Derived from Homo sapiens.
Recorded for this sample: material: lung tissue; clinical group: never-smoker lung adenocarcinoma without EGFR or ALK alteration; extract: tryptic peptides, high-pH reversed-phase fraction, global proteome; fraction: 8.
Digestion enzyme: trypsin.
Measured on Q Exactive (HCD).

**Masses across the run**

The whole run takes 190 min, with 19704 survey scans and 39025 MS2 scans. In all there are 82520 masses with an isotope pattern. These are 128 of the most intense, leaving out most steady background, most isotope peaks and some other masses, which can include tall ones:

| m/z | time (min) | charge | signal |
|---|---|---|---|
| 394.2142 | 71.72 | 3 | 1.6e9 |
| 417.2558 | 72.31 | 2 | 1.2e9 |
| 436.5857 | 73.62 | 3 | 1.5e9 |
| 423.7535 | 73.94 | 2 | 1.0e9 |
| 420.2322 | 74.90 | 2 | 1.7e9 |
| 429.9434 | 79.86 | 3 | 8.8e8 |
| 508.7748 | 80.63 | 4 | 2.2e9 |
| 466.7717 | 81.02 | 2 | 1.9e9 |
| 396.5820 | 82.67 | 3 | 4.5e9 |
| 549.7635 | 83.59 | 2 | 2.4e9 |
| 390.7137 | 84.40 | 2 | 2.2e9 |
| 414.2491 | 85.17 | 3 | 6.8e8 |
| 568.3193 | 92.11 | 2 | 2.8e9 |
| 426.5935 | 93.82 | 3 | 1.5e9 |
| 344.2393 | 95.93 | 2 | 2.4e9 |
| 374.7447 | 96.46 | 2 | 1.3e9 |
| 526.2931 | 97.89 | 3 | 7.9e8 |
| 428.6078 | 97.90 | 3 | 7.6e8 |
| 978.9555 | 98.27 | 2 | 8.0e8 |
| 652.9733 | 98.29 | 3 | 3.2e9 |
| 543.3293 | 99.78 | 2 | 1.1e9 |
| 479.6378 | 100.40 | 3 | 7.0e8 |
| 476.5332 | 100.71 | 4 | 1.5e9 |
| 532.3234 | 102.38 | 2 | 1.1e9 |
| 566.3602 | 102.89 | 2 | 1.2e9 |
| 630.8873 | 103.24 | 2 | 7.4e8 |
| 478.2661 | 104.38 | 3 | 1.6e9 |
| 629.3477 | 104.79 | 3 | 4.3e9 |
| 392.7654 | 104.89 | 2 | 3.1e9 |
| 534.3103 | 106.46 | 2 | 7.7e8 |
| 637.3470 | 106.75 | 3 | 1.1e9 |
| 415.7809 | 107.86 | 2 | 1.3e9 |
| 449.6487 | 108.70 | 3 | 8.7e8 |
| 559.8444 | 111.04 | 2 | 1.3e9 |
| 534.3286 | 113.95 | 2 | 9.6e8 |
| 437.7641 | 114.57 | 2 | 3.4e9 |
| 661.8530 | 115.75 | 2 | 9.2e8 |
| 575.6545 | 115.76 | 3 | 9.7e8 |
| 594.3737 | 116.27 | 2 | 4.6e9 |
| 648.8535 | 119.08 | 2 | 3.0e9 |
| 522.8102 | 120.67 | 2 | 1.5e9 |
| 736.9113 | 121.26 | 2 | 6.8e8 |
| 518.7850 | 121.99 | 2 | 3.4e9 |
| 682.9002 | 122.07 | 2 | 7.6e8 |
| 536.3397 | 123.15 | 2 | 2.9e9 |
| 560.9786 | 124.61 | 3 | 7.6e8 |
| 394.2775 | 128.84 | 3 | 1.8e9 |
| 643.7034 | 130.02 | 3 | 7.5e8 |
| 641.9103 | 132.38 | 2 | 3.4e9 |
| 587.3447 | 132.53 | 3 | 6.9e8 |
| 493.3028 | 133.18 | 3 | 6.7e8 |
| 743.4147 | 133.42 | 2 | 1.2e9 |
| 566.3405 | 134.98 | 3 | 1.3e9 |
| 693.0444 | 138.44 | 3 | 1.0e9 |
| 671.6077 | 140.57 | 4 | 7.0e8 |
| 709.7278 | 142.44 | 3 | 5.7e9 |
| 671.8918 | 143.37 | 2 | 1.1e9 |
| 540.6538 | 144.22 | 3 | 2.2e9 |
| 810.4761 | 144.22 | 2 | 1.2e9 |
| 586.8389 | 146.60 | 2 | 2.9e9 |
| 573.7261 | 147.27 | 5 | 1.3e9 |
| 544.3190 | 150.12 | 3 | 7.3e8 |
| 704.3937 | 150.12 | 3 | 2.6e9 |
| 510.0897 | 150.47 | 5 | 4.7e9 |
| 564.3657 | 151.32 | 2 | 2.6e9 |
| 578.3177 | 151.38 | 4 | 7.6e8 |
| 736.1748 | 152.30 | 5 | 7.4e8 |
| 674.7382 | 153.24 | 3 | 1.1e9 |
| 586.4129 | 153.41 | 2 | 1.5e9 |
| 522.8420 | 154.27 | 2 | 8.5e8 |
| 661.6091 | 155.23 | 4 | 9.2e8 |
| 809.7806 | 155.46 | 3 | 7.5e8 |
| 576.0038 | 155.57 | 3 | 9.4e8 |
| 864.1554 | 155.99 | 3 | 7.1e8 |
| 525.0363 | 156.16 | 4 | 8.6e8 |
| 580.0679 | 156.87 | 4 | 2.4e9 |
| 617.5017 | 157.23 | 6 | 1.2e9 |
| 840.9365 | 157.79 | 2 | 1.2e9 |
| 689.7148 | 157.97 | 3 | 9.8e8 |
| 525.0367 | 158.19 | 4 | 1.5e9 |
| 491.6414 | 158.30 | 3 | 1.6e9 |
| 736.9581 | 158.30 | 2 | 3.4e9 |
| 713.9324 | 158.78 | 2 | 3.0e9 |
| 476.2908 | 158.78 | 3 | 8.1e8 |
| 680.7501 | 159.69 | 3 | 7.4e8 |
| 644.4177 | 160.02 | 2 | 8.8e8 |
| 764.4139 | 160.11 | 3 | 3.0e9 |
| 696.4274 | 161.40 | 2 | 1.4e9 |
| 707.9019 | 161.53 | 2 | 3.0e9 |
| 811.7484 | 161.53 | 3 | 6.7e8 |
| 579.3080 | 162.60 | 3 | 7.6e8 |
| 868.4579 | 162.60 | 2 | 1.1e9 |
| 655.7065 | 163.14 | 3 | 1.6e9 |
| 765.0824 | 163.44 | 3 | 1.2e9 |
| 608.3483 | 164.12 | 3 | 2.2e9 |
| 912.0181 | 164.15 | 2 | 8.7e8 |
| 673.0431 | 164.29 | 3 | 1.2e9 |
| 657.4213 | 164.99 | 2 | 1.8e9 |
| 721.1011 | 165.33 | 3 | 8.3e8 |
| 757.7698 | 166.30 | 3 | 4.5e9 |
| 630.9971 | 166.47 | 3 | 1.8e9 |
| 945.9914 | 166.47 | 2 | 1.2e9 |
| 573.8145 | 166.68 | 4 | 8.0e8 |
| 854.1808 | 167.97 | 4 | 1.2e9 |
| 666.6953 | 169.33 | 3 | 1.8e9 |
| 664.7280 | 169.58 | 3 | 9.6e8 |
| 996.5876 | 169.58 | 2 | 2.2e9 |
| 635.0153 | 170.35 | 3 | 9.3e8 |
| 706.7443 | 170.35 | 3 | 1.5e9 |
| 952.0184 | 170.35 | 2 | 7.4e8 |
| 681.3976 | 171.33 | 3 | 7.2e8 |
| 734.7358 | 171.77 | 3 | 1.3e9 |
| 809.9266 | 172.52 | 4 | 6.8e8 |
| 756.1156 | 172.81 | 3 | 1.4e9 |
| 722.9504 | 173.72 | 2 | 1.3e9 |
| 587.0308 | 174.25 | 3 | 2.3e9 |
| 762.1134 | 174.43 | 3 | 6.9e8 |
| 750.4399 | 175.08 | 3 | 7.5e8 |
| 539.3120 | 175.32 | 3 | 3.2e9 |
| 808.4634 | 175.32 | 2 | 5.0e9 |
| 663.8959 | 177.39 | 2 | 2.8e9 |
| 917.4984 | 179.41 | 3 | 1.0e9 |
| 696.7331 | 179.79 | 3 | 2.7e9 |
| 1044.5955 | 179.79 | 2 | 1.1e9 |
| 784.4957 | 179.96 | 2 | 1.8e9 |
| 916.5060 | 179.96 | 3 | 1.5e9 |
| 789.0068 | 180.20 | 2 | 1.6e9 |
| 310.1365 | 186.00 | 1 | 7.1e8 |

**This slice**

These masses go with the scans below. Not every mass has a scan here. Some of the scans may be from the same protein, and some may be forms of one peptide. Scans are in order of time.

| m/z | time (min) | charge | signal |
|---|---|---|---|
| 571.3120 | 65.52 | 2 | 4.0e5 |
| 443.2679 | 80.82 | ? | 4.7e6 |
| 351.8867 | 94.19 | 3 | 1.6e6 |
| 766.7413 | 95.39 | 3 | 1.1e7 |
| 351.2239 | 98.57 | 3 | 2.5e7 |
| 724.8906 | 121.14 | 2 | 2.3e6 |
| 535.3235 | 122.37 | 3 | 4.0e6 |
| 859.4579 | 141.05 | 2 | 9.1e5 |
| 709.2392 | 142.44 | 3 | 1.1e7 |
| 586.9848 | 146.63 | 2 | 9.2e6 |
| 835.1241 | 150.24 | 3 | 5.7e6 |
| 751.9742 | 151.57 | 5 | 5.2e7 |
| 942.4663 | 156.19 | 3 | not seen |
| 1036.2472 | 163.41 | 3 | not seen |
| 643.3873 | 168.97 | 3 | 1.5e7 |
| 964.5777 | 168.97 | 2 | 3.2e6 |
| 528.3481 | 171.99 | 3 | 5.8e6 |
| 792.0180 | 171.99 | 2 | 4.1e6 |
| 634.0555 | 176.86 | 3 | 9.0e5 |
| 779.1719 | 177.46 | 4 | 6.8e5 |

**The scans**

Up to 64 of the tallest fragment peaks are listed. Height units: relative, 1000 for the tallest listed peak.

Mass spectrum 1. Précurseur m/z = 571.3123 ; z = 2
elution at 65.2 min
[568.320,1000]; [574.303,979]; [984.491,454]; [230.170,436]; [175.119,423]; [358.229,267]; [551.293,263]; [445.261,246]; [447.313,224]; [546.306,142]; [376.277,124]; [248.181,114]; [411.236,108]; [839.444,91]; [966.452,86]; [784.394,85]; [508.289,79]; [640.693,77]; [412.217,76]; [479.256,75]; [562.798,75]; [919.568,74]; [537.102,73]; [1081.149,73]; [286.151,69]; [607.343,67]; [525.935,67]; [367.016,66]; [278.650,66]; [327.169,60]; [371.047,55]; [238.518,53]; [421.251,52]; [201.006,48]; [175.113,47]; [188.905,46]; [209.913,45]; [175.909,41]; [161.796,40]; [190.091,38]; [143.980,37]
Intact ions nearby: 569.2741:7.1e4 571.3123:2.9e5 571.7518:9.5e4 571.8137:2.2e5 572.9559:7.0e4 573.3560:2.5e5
Sequence: [TMT6plex]-QSEPPAQR
Reliability: 0.90
Not ruled out: none
Source protein: BAG family molecular chaperone regulator 1 (BAG1, Q99933)
Peak labels: y1 = 175.119; intact tag = 230.170; y2-17 = 286.151; b1 = 358.229; b2 = 445.261; a3 = 546.306; y5-17 = 551.293; precursor-17^2 = 562.798; y5 = 568.320; b3 = 574.303; y7 = 784.394; b6 = 839.444

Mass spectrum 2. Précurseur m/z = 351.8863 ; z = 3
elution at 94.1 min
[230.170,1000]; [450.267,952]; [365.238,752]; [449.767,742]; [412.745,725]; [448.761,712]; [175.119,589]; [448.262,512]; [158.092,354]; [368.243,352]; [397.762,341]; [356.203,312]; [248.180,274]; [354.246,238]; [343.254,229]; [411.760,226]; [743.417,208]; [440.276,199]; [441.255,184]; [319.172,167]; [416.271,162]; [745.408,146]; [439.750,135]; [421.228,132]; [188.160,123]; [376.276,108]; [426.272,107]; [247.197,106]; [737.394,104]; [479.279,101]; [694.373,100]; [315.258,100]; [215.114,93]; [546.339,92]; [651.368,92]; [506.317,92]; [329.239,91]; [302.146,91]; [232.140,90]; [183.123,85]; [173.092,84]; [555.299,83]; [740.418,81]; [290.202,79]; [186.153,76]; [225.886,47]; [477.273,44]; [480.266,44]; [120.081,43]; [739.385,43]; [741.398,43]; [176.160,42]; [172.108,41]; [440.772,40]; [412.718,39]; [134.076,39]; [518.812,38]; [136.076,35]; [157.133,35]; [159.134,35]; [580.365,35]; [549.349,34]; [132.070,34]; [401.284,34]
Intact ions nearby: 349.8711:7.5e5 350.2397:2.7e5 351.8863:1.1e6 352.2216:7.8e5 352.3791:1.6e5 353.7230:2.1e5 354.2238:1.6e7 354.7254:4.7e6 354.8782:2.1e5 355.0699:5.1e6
Sequence: [TMT6plex]-VLRHSGR
Reliability: 0.45
Not ruled out: anything else - 0.55
Source protein: Isoform 5 of RUN and FYVE domain-containing protein 2 (RUFY2, Q8WXA3-1), if the peptide is right
Peak labels: y1-17 = 158.092; y1 = 175.119; y2-17 = 215.114; intact tag = 230.170; y2 = 232.140; y3-17 = 302.146; y3 = 319.172; b1 = 329.239; b4^2 = 368.243; b5^2 = 411.760; b6^2 = 440.276

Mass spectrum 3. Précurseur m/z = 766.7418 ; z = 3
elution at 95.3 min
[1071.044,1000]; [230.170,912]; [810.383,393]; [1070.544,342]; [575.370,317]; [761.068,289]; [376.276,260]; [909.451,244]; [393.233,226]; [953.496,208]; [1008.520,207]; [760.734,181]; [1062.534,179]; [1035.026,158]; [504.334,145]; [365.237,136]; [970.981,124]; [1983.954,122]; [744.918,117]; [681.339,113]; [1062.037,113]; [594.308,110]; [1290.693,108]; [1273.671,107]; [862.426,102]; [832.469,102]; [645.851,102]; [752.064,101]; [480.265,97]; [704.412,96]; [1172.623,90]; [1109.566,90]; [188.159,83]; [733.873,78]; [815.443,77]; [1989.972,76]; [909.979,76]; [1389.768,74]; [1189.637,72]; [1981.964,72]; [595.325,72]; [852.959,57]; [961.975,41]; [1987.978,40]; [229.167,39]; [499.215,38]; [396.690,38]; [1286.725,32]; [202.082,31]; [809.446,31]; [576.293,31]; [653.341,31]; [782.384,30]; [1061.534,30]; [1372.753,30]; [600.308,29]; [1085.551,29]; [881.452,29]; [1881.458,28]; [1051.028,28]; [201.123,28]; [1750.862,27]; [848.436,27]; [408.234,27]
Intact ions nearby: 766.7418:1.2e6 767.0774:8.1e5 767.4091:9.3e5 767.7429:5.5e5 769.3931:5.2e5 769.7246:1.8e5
Sequence: [TMT6plex]-YSNSEVVTGSGRQEAQK[TMT6plex]
Reliability: 0.99
Not ruled out: none
Source protein: Cytoplasmic FMR1-interacting protein 1 (CYFIP1, Q7L576)
Peak labels: internal-VT = 201.123; internal-SN = 202.082; intact tag = 230.170; a1 = 365.237; y1 = 376.276; b1 = 393.233; b2 = 480.265; y2 = 504.334; y3 = 575.370; b3-18 = 576.293; b3 = 594.308; y9^2 = 595.325; y10^2 = 645.851; a4 = 653.341; b4 = 681.339; y4 = 704.412; b12^2 = 733.873; y12^2 = 744.918; precursor-18^3 = 760.734; precursor-17^3 = 761.068; a5 = 782.384; y13^2 = 809.446; b5 = 810.383; y5-17 = 815.443; y5 = 832.469; y14^2 = 852.959; b14^2 = 862.426; a6 = 881.452; b6 = 909.451; y15^2 = 909.979; y16^2 = 953.496; b16^2 = 961.975; b7 = 1008.520; b8 = 1109.566; y9-17 = 1172.623; y9 = 1189.637; y10-17 = 1273.671; y10 = 1290.693; y11 = 1389.768

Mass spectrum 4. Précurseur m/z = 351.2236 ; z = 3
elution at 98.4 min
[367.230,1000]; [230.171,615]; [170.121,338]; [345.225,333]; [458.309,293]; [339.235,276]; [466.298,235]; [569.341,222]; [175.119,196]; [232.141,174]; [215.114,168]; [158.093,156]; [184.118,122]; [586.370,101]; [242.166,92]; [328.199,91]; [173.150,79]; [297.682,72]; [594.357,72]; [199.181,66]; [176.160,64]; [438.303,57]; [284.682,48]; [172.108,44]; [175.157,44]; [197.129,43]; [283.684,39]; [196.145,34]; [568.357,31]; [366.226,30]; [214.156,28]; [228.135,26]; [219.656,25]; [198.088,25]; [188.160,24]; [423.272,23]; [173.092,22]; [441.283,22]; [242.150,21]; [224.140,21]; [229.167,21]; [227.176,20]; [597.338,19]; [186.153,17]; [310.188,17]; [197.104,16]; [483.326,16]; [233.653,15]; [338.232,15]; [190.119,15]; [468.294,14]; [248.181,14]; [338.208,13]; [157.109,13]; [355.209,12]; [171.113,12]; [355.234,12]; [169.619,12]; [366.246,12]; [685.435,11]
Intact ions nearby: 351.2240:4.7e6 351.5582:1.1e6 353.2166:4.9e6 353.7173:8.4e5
Sequence: [TMT6plex]-HVQLLGR
Reliability: 0.99
Not ruled out: none
Source protein: Cytoplasmic FMR1-interacting protein 1 (CYFIP1, Q7L576) (or a close relative)
Peak labels: y1-18 = 157.109; y1-17 = 158.093; internal-LG = 171.113; y1 = 175.119; b1^2 = 184.118; internal-LL-28 = 199.181; internal-QL-28 = 214.156; y2-17 = 215.114; internal-LL = 227.176; internal-VQ = 228.135; intact tag = 230.171; y2 = 232.141; b2^2 = 233.653; internal-QL = 242.150; b3^2 = 297.682; y3-17 = 328.199; a1 = 339.235; y3 = 345.225; internal-QLL = 355.234; b1 = 367.230; a2 = 438.303; y4-17 = 441.283; y4 = 458.309; b2 = 466.298; y5-17 = 569.341; y5 = 586.370; b3 = 594.357; y6 = 685.435

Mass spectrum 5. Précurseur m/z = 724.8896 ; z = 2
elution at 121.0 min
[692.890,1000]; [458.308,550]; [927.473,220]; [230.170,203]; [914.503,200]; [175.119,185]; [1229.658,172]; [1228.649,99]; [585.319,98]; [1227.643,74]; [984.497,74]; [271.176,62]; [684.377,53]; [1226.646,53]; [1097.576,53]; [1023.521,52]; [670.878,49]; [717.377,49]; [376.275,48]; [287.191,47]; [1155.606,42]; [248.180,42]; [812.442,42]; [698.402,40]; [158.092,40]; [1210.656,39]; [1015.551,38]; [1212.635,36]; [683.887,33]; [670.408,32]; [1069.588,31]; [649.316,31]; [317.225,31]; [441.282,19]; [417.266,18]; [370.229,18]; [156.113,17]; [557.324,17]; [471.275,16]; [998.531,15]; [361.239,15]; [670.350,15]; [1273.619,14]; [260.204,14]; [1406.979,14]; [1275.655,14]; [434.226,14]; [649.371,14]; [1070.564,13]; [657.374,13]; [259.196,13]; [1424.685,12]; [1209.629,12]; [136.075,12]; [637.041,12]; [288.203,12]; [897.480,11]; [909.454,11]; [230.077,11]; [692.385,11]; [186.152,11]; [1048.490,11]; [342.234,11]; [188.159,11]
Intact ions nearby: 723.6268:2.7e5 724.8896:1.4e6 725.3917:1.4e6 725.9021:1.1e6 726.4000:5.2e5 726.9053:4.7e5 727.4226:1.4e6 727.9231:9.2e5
Sequence: [TMT6plex]-GM[Oxidation]TNINDGLLR
Reliability: 0.99
Not ruled out: none
Source protein: Inter-alpha-trypsin inhibitor heavy chain H3 (ITIH3, Q06033)
Peak labels: y1-17 = 158.092; y1 = 175.119; intact tag = 230.170; a1 = 259.196; y2-17 = 271.176; b1 = 287.191; y2 = 288.203; b2-64 = 370.229; b2 = 434.226; y4-17 = 441.282; y4 = 458.308; b3-64 = 471.275; b4-64 = 585.319; b4 = 649.316; y6-17 = 670.350; precursor-64^2 = 692.890; b5-64 = 698.402; b6-64 = 812.442; y8-17 = 897.480; y8 = 914.503; b7-64 = 927.473; b8-64 = 984.497; y9-17 = 998.531; y9 = 1015.551; b8 = 1048.490; b9-64 = 1097.576; b10-64 = 1210.656

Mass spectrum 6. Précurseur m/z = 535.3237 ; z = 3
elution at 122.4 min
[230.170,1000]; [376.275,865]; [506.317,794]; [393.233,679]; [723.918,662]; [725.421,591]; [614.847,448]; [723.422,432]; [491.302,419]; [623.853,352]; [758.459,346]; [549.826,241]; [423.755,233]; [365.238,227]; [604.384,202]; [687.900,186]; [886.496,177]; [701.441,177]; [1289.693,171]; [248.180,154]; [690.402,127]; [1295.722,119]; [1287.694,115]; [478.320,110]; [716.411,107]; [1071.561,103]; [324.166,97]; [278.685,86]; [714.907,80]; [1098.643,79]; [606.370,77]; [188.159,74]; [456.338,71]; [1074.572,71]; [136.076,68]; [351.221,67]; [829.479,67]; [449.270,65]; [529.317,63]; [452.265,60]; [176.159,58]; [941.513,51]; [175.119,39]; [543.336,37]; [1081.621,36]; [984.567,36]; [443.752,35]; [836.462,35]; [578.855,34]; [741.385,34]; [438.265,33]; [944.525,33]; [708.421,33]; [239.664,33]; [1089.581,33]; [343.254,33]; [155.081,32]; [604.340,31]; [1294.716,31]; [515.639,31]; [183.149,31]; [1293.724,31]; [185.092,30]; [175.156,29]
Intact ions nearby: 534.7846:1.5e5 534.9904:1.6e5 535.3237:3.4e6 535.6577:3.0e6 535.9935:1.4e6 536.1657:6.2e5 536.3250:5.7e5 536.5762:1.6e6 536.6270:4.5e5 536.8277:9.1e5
Sequence: [TMT6plex]-YIPSRGPLDK[TMT6plex]
Reliability: 0.99
Not ruled out: none
Source protein: Large ribosomal subunit protein uL16 (RPL10, P27635)
Peak labels: imm. Y = 136.076; internal-GP = 155.081; internal-PS = 185.092; intact tag = 230.170; y4^2 = 351.221; a1 = 365.238; y1 = 376.275; b1 = 393.233; b5^2 = 423.755; b6-17^2 = 443.752; y6-17^2 = 449.270; b6^2 = 452.265; a2 = 478.320; y2 = 491.302; b2 = 506.317; precursor-18^3 = 529.317; y8^2 = 549.826; y3 = 604.384; y9^2 = 606.370; b9^2 = 614.847; b4 = 690.402; y4 = 701.441; y5 = 758.459; b5-17 = 829.479; b6-17 = 886.496; y7-17 = 984.567; y8-17 = 1081.621; y8 = 1098.643

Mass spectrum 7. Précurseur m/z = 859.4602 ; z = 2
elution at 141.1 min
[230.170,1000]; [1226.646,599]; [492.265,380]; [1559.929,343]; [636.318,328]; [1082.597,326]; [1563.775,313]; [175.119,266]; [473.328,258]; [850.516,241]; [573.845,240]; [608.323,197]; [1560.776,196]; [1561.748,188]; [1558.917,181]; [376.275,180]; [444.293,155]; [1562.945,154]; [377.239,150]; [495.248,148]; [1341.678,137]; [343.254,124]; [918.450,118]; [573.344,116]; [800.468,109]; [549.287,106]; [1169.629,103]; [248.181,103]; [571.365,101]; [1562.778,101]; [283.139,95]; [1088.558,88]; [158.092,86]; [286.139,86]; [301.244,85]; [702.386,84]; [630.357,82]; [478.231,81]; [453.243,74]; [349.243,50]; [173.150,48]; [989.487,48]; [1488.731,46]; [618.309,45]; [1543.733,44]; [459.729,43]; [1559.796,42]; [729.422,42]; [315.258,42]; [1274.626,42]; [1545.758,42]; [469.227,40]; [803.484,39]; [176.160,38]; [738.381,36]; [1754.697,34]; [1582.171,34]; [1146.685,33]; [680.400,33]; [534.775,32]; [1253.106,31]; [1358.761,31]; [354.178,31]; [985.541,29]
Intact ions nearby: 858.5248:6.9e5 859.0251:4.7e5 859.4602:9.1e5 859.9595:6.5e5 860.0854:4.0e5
Sequence: [TMT6plex]-FDGSPGQAVGEVVAR
Reliability: 0.99
Not ruled out: none
Source protein: Signal-induced proliferation-associated protein 1 (SIPA1, Q96FS4)
Peak labels: y1-17 = 158.092; y1 = 175.119; intact tag = 230.170; internal-PGQ = 283.139; internal-VGE = 286.139; a1 = 349.243; internal-PGQA = 354.178; b1 = 377.239; y4 = 444.293; internal-PGQAV = 453.243; b2 = 492.265; b3 = 549.287; a4 = 608.323; b4-18 = 618.309; y6 = 630.357; b4 = 636.318; y7 = 729.422; y8 = 800.468; b7 = 918.450; y10 = 985.541; b8 = 989.487; y11 = 1082.597; b9 = 1088.558; y12 = 1169.629; y13 = 1226.646; b11 = 1274.626; y14 = 1341.678

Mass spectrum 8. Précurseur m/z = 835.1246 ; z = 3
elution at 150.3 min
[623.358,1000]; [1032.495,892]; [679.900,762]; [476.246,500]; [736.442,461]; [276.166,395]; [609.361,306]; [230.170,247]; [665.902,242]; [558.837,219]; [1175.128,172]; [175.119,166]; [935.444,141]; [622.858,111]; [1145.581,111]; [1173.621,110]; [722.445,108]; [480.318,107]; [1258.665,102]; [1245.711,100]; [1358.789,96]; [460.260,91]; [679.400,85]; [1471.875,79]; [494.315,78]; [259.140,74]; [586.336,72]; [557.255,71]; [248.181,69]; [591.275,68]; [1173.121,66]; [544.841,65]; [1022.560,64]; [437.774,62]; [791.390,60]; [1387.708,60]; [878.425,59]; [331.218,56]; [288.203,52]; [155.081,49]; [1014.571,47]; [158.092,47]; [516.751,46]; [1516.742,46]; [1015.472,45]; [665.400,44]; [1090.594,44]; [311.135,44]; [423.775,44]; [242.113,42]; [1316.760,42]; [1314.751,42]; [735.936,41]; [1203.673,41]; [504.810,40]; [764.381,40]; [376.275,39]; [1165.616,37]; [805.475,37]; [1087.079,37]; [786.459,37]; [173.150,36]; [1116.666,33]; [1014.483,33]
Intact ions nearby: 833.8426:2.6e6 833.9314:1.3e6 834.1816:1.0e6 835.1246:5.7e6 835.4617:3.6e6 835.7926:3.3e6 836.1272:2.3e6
Sequence: [TMT6plex]-TEGK[TMT6plex]IEELLPGSSIDAETR
Reliability: 0.99
Not ruled out: none
Source protein: Serpin B9 (SERPINB9, P50453)
Peak labels: internal-PG = 155.081; y1-17 = 158.092; y1 = 175.119; intact tag = 230.170; internal-PGS = 242.113; y2-17 = 259.140; y2 = 276.166; b1 = 331.218; b4^2 = 437.774; b2 = 460.260; y4 = 476.246; b5^2 = 494.315; y10^2 = 516.751; internal-PGSSID = 557.255; b6^2 = 558.837; y5 = 591.275; b7^2 = 623.358; b8^2 = 679.900; b9^2 = 736.442; y7 = 791.390; y8 = 878.425; y9 = 935.444; y10-18 = 1014.483; b15^2 = 1014.571; y10-17 = 1015.472; y17^2 = 1022.560; y10 = 1032.495; y18^2 = 1087.079; b6 = 1116.666; y11 = 1145.581; b7 = 1245.711; y12 = 1258.665; b8 = 1358.789; y13 = 1387.708; b9 = 1471.875; y14 = 1516.742

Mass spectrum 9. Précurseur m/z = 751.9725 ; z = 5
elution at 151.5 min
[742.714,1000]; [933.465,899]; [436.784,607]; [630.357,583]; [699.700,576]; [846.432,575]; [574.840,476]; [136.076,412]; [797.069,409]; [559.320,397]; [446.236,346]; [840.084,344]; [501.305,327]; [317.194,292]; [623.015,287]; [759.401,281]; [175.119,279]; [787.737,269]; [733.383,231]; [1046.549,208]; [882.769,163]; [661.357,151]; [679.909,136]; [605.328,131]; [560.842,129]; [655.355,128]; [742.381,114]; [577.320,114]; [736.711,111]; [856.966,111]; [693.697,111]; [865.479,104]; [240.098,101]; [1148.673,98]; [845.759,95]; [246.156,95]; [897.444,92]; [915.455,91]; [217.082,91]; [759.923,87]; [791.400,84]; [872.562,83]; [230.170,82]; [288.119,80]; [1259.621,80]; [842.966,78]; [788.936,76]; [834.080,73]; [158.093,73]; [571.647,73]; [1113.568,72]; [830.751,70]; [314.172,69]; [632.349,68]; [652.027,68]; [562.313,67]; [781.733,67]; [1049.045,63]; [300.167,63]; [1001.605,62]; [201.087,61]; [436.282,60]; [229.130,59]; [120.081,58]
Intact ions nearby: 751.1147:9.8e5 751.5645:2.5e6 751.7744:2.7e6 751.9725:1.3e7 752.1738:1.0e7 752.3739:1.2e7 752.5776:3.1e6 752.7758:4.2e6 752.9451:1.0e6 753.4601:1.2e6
Sequence: [TMT6plex]-AK[TMT6plex]VDEFPLC[Carbamidomethyl]GHM[Oxidation]VSDEYEQLSSEALEAAR
Reliability: 0.99
Not ruled out: none
Source protein: Large ribosomal subunit protein uL16 (RPL10, P27635)
Peak labels: imm. F = 120.081; imm. Y = 136.076; y1-17 = 158.093; y1 = 175.119; internal-EA = 201.087; internal-SE = 217.082; y2-17 = 229.130; intact tag = 230.170; y2 = 246.156; internal-SEA = 288.119; y3-17 = 300.167; internal-EAL = 314.172; y3 = 317.194; b4^2 = 436.784; y4 = 446.236; b5^2 = 501.305; y5 = 559.320; b11^3 = 571.647; b6^2 = 574.840; y6 = 630.357; b8^2 = 679.909; y7-17 = 742.381; y7 = 759.401; b9^2 = 759.923; y8 = 846.432; b11^2 = 856.966; b4 = 872.562; y9-18 = 915.455; y9 = 933.465; b5 = 1001.605; y10 = 1046.549; b6 = 1148.673

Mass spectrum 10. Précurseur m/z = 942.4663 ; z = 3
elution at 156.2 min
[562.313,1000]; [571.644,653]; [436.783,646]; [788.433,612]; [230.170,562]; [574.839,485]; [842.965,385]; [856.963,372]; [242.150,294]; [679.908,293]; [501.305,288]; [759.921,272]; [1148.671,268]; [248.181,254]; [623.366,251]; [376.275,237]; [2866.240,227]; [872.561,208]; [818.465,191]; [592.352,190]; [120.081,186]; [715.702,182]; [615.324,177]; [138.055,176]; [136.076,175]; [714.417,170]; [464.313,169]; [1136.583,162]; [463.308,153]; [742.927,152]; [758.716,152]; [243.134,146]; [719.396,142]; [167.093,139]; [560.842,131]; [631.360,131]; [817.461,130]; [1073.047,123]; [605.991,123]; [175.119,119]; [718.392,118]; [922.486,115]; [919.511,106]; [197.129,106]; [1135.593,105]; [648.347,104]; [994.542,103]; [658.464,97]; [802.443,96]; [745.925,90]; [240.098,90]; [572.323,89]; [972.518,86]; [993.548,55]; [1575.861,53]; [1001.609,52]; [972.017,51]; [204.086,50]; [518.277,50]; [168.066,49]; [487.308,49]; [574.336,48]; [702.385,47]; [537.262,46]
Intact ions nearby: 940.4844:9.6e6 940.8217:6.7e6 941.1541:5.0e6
Relative to scan 9, this peptide measures about 930.45 Da lighter. The peaks in common include scan 9's b4^2, b5, b5^2, b6, b6^2, b8^2, b9^2 and b11^2.
Sequence: [TMT6plex]-AK[TMT6plex]VDEFPLC[Carbamidomethyl]GHMVSDEYEQL
Reliability: 0.99
Not ruled out: none
Source protein: Large ribosomal subunit protein uL16 (RPL10, P27635)
Peak labels: imm. F = 120.081; imm. Y = 136.076; intact tag = 230.170; y2-18 = 242.150; y2-17 = 243.134; b4^2 = 436.783; b5^2 = 501.305; b6^2 = 574.839; b7^2 = 623.366; b2 = 658.464; b8^2 = 679.908; b9^2 = 759.921; b10^2 = 788.433; b11^2 = 856.963; b4 = 872.561; b12^2 = 922.486; b13^2 = 972.017; b13^2+i = 972.518; b5 = 1001.609; b15^2 = 1073.047; b6 = 1148.671; b10 = 1575.861

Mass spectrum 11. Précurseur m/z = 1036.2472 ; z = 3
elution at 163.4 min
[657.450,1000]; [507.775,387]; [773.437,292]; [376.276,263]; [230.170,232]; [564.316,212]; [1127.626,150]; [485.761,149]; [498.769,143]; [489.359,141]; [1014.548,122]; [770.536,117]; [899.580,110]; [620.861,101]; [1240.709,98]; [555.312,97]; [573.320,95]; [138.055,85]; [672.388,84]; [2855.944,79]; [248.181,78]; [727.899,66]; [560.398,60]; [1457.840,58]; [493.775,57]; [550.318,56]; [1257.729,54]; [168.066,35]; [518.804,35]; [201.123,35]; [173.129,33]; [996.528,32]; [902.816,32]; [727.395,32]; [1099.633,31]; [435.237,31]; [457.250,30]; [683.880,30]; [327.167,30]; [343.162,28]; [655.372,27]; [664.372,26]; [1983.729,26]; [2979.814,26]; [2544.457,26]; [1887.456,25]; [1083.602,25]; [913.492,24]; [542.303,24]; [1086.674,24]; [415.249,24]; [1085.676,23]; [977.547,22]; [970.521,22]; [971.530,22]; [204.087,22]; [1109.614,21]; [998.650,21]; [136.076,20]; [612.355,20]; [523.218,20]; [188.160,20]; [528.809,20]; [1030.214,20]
Sequence: [TMT6plex]-GQGTVM[Oxidation]TGTILSGSISLGDSVEIPALK[TMT6plex] via the M+1 peak
Reliability: 0.98
Not ruled out: none
Source protein: Selenocysteine-specific elongation factor (EEFSEC, P57772)
Peak labels: internal-TV-28 = 173.129; internal-TV = 201.123; intact tag = 230.170; y1 = 376.276; b2 = 415.249; y2 = 489.359; b4-18 = 555.312; y3 = 560.398; b4 = 573.320; y10-17^2 = 620.861; y4 = 657.450; b5 = 672.388; y5 = 770.536; y6 = 899.580; b8-64 = 913.492; y7 = 998.650; b9-64 = 1014.548; y8 = 1085.676; y8+i = 1086.674; b10-64 = 1127.626; y10-17 = 1240.709; y10 = 1257.729; y12 = 1457.840

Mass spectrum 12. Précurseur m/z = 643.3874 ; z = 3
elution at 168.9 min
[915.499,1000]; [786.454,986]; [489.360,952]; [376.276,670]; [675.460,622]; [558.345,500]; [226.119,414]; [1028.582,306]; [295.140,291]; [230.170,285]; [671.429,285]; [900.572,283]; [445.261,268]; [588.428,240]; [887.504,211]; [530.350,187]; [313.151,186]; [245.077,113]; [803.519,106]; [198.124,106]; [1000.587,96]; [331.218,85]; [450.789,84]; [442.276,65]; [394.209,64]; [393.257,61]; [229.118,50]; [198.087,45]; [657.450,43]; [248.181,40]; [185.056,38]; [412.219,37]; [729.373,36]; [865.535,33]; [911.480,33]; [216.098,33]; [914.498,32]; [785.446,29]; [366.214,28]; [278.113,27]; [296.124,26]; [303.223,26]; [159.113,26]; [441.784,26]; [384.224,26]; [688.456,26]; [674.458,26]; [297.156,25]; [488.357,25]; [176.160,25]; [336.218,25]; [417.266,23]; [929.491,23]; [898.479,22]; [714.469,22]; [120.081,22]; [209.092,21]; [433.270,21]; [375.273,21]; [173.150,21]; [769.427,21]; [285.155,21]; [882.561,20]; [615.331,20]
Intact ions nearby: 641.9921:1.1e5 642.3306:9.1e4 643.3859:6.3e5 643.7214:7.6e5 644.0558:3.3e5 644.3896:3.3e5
Sequence: [TMT6plex]-TNLLDELPQSVLK[TMT6plex]
Reliability: 0.99
Not ruled out: none
Source protein: Serine/threonine-protein kinase VRK2 (VRK2, Q86Y07)
Peak labels: internal-QS-18 = 198.087; internal-PQ-28 = 198.124; internal-QS = 216.098; internal-PQ = 226.119; internal-LD = 229.118; intact tag = 230.170; internal-DE = 245.077; internal-PQS-18 = 295.140; a1 = 303.223; internal-PQS = 313.151; b1 = 331.218; y1 = 376.276; y5-18^2 = 393.257; internal-PQSV = 412.219; a2 = 417.266; y6-18^2 = 441.784; y6-17^2 = 442.276; b2 = 445.261; y6^2 = 450.789; y2 = 489.360; a3 = 530.350; b3 = 558.345; y3 = 588.428; y4-18 = 657.450; b4 = 671.429; y4 = 675.460; b5-17 = 769.427; b5 = 786.454; y5 = 803.519; y6-18 = 882.561; a6 = 887.504; b6-17 = 898.479; y6 = 900.572; b6 = 915.499; a7 = 1000.587; b7 = 1028.582

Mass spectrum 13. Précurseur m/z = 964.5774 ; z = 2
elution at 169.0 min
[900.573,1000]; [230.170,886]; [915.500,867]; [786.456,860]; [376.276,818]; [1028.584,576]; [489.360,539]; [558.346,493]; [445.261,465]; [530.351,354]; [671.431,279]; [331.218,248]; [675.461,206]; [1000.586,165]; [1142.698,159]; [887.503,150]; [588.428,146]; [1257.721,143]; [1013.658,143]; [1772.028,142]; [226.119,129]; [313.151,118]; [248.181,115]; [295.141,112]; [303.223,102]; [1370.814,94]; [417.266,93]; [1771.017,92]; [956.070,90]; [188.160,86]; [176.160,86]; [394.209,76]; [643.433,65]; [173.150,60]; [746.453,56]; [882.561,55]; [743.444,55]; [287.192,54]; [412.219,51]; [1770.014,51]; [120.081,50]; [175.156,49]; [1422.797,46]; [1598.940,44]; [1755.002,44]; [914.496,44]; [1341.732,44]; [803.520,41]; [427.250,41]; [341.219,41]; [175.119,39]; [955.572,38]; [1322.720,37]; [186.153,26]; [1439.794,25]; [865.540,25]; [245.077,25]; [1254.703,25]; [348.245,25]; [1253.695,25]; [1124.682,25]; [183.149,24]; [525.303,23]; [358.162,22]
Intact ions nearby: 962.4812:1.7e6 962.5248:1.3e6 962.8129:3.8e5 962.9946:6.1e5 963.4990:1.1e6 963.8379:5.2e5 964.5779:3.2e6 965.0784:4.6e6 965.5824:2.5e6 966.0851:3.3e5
The same neutral mass as scan 12, in a different charge state and at about the same time. Recurring here: scan 12's b6, b7, y1, y2, y3, y4, y5 and y6.
Sequence: [TMT6plex]-TNLLDELPQSVLK[TMT6plex]
Reliability: 0.99
Not ruled out: none
Source protein: Serine/threonine-protein kinase VRK2 (VRK2, Q86Y07)
Peak labels: internal-PQ = 226.119; intact tag = 230.170; internal-DE = 245.077; internal-PQS-18 = 295.141; a1 = 303.223; internal-PQS = 313.151; b1 = 331.218; internal-NLL = 341.219; internal-LDE = 358.162; y1 = 376.276; internal-PQSV = 412.219; a2 = 417.266; b2-18 = 427.250; b2 = 445.261; y2 = 489.360; internal-PQSVL = 525.303; a3 = 530.351; b3 = 558.346; y3 = 588.428; a4 = 643.433; b4 = 671.431; y4 = 675.461; b5 = 786.456; y5 = 803.520; y6-18 = 882.561; a6 = 887.503; y6 = 900.573; b6 = 915.500; precursor-18^2 = 955.572; precursor-17^2 = 956.070; a7 = 1000.586; y7 = 1013.658; b7 = 1028.584; y8-18 = 1124.682; y8 = 1142.698; b9 = 1253.695; b9+i = 1254.703; y9 = 1257.721; b10-18 = 1322.720; y10 = 1370.814; b11 = 1439.794

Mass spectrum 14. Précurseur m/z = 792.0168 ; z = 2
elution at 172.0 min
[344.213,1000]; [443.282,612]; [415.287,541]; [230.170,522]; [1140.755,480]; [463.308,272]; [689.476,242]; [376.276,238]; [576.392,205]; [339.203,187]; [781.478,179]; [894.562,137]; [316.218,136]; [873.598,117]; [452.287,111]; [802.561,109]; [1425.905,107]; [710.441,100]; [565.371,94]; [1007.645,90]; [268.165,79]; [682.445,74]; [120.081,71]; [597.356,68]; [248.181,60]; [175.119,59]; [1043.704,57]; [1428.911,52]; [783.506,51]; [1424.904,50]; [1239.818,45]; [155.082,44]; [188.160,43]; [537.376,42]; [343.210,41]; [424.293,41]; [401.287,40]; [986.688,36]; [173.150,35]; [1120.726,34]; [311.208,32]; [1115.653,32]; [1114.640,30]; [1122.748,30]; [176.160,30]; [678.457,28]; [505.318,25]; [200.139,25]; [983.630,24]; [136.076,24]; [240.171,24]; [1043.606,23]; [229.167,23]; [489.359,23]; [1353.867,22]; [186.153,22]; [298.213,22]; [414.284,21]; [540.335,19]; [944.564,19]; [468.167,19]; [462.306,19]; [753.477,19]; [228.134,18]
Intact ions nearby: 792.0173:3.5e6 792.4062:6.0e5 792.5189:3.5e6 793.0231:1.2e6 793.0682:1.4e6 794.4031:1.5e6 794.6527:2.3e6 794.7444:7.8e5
Sequence: [TMT6plex]-NVPGLAILLSK[TMT6plex]
Reliability: 0.99
Not ruled out: none
Source protein: Ribonuclease P protein subunit p25 (RPP25, Q9BUL9)
Peak labels: internal-PG = 155.082; intact tag = 230.170; internal-PGL = 268.165; internal-LAI = 298.213; a1 = 316.218; internal-PGLA = 339.203; b1 = 344.213; y1 = 376.276; a2 = 415.287; b2 = 443.282; internal-PGLAI = 452.287; y2 = 463.308; b3 = 540.335; internal-PGLAIL = 565.371; y3 = 576.392; b4 = 597.356; a5 = 682.445; y4 = 689.476; b5 = 710.441; a6 = 753.477; b6 = 781.478; precursor-17^2 = 783.506; y5 = 802.561; y6 = 873.598; b7 = 894.562; y7 = 986.688; b8 = 1007.645; y8 = 1043.704; b9 = 1120.726; y9-18 = 1122.748; y9 = 1140.755; y10 = 1239.818

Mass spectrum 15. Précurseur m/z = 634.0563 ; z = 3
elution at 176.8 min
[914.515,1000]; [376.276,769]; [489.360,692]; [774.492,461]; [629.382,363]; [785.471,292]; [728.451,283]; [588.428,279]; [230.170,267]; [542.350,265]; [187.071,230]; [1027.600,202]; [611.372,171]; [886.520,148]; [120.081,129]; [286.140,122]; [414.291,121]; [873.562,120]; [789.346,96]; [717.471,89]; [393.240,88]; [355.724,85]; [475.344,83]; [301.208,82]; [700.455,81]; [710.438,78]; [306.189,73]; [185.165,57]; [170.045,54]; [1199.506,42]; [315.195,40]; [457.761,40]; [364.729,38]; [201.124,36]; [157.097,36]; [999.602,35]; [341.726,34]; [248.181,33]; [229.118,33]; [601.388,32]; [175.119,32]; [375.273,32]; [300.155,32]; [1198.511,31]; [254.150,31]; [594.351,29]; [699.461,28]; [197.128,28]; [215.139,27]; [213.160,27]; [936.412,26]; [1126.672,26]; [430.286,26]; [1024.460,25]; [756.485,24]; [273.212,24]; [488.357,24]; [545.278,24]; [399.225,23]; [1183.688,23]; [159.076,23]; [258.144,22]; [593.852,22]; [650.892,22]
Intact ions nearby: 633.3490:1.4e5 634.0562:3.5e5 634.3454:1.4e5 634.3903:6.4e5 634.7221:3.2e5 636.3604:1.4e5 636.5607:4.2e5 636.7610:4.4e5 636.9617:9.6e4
Sequence: [TMT6plex]-ALQSVGQ[Deamidated]IVGEVLK[TMT6plex]
Reliability: 0.99
Not ruled out: none
Source protein: 26S proteasome regulatory subunit 10B (PSMC6, P62333)
Peak labels: internal-VG = 157.097; internal-GQ[Deamidated]-28 = 159.076; internal-IV-28 = 185.165; internal-GQ[Deamidated] = 187.071; internal-EV-28 = 201.124; internal-IV = 213.160; internal-EV = 229.118; intact tag = 230.170; a1 = 273.212; internal-VGQ[Deamidated] = 286.140; internal-GQ[Deamidated]I = 300.155; b1 = 301.208; y1 = 376.276; internal-VGQ[Deamidated]I = 399.225; b2 = 414.291; y2 = 489.360; b3 = 542.350; y3 = 588.428; a4 = 601.388; b4-18 = 611.372; b4 = 629.382; y4-18 = 699.461; a5 = 700.455; b5-18 = 710.438; y4 = 717.471; b5 = 728.451; y5-18 = 756.485; y5 = 774.492; b6 = 785.471; y6 = 873.562; a7 = 886.520; b7 = 914.515; a8 = 999.602; b8 = 1027.600; b9 = 1126.672; b10 = 1183.688

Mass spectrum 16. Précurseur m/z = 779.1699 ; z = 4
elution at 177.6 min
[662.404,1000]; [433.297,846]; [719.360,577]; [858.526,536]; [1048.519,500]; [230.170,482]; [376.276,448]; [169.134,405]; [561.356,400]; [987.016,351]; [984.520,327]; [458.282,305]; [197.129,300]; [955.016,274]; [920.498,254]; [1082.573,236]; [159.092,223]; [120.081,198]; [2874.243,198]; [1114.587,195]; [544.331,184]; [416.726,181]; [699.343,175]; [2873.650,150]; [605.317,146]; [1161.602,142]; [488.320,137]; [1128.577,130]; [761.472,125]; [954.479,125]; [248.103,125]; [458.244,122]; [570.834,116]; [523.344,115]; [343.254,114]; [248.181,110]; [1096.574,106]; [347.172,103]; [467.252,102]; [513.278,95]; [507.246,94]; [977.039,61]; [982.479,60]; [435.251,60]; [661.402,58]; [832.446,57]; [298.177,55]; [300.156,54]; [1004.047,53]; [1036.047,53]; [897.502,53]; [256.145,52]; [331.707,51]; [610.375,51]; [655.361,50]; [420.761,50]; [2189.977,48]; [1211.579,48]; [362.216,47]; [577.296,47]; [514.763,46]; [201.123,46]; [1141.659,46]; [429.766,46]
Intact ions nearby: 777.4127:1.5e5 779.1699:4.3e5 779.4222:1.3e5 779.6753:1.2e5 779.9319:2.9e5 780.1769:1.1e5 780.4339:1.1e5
Sequence: [TMT6plex]-IDM[Oxidation]NLTDLLGELQRDPWPVTQGK[TMT6plex]
Reliability: 0.99
Not ruled out: none
Source protein: Protein transport protein Sec23B (SEC23B, Q15437)
Peak labels: imm. W = 159.092; internal-PV-28 = 169.134; internal-PV = 197.129; internal-VT = 201.123; intact tag = 230.170; internal-PVT = 298.177; internal-LGE = 300.156; y4^2 = 331.707; b1 = 343.254; y1 = 376.276; y6-18^2 = 420.761; y6^2 = 429.766; y2 = 433.297; b2 = 458.282; internal-LQRD = 513.278; y3-17 = 544.331; y3 = 561.356; b3 = 605.317; b4-64 = 655.361; y4 = 662.404; b4 = 719.360; y5 = 761.472; b5 = 832.446; y6 = 858.526; y14^2 = 920.498; y15^2 = 977.039; b7-64 = 984.520; b15^2 = 987.016; b7 = 1048.519; b17^2 = 1128.577; y8 = 1141.659; b8 = 1161.602

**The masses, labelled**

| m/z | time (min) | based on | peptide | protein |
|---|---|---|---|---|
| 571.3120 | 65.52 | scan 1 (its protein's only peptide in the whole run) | [TMT6plex]-QSEPPAQR | BAG1 (rests on one peptide) |
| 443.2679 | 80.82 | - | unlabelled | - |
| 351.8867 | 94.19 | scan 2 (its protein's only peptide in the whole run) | [TMT6plex]-VLRHSGR (only a guess) | RUFY2, if the peptide is right (rests on one peptide) |
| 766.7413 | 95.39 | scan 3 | [TMT6plex]-YSNSEVVTGSGRQEAQK[TMT6plex] | CYFIP1 |
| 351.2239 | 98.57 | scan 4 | [TMT6plex]-HVQLLGR | CYFIP1 (or a close relative) |
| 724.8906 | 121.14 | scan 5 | [TMT6plex]-GM[Oxidation]TNINDGLLR | ITIH3 |
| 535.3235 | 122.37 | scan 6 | [TMT6plex]-YIPSRGPLDK[TMT6plex] | RPL10 |
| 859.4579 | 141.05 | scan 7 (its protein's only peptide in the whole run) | [TMT6plex]-FDGSPGQAVGEVVAR | SIPA1 (rests on one peptide) |
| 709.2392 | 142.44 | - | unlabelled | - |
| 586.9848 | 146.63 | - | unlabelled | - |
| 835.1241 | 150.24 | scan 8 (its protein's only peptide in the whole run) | [TMT6plex]-TEGK[TMT6plex]IEELLPGSSIDAETR | SERPINB9 (rests on one peptide) |
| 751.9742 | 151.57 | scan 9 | [TMT6plex]-AK[TMT6plex]VDEFPLC[Carbamidomethyl]GHM[Oxidation]VSDEYEQLSSEALEAAR | RPL10 |
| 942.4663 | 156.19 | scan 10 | [TMT6plex]-AK[TMT6plex]VDEFPLC[Carbamidomethyl]GHMVSDEYEQL | RPL10 |
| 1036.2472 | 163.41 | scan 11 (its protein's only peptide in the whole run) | [TMT6plex]-GQGTVM[Oxidation]TGTILSGSISLGDSVEIPALK[TMT6plex] via the M+1 peak | EEFSEC (rests on one peptide) |
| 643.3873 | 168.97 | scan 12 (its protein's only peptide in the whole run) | [TMT6plex]-TNLLDELPQSVLK[TMT6plex] | VRK2 (rests on one peptide) |
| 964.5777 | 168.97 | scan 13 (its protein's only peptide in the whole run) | [TMT6plex]-TNLLDELPQSVLK[TMT6plex] | VRK2 (rests on one peptide) |
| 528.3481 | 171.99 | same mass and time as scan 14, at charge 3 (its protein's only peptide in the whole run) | [TMT6plex]-NVPGLAILLSK[TMT6plex] | RPP25 (rests on one peptide) |
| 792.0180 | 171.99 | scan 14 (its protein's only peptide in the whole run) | [TMT6plex]-NVPGLAILLSK[TMT6plex] | RPP25 (rests on one peptide) |
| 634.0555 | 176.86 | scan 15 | [TMT6plex]-ALQSVGQ[Deamidated]IVGEVLK[TMT6plex] | PSMC6 |
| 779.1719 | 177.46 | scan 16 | [TMT6plex]-IDM[Oxidation]NLTDLLGELQRDPWPVTQGK[TMT6plex] | SEC23B |

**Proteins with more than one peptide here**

- Scans 3 and 4: 2 peptides of Cytoplasmic FMR1-interacting protein 1 (CYFIP1, Q7L576). These scans cover residues 366-382 and 754-760 of its 1253 residues. 1 of the peptides could also come from a close relative.
- Scans 6, 9 and 10: 3 peptides of Large ribosomal subunit protein uL16 (RPL10, P27635). These scans cover residues 41-69 and 199-208 of its 214 residues.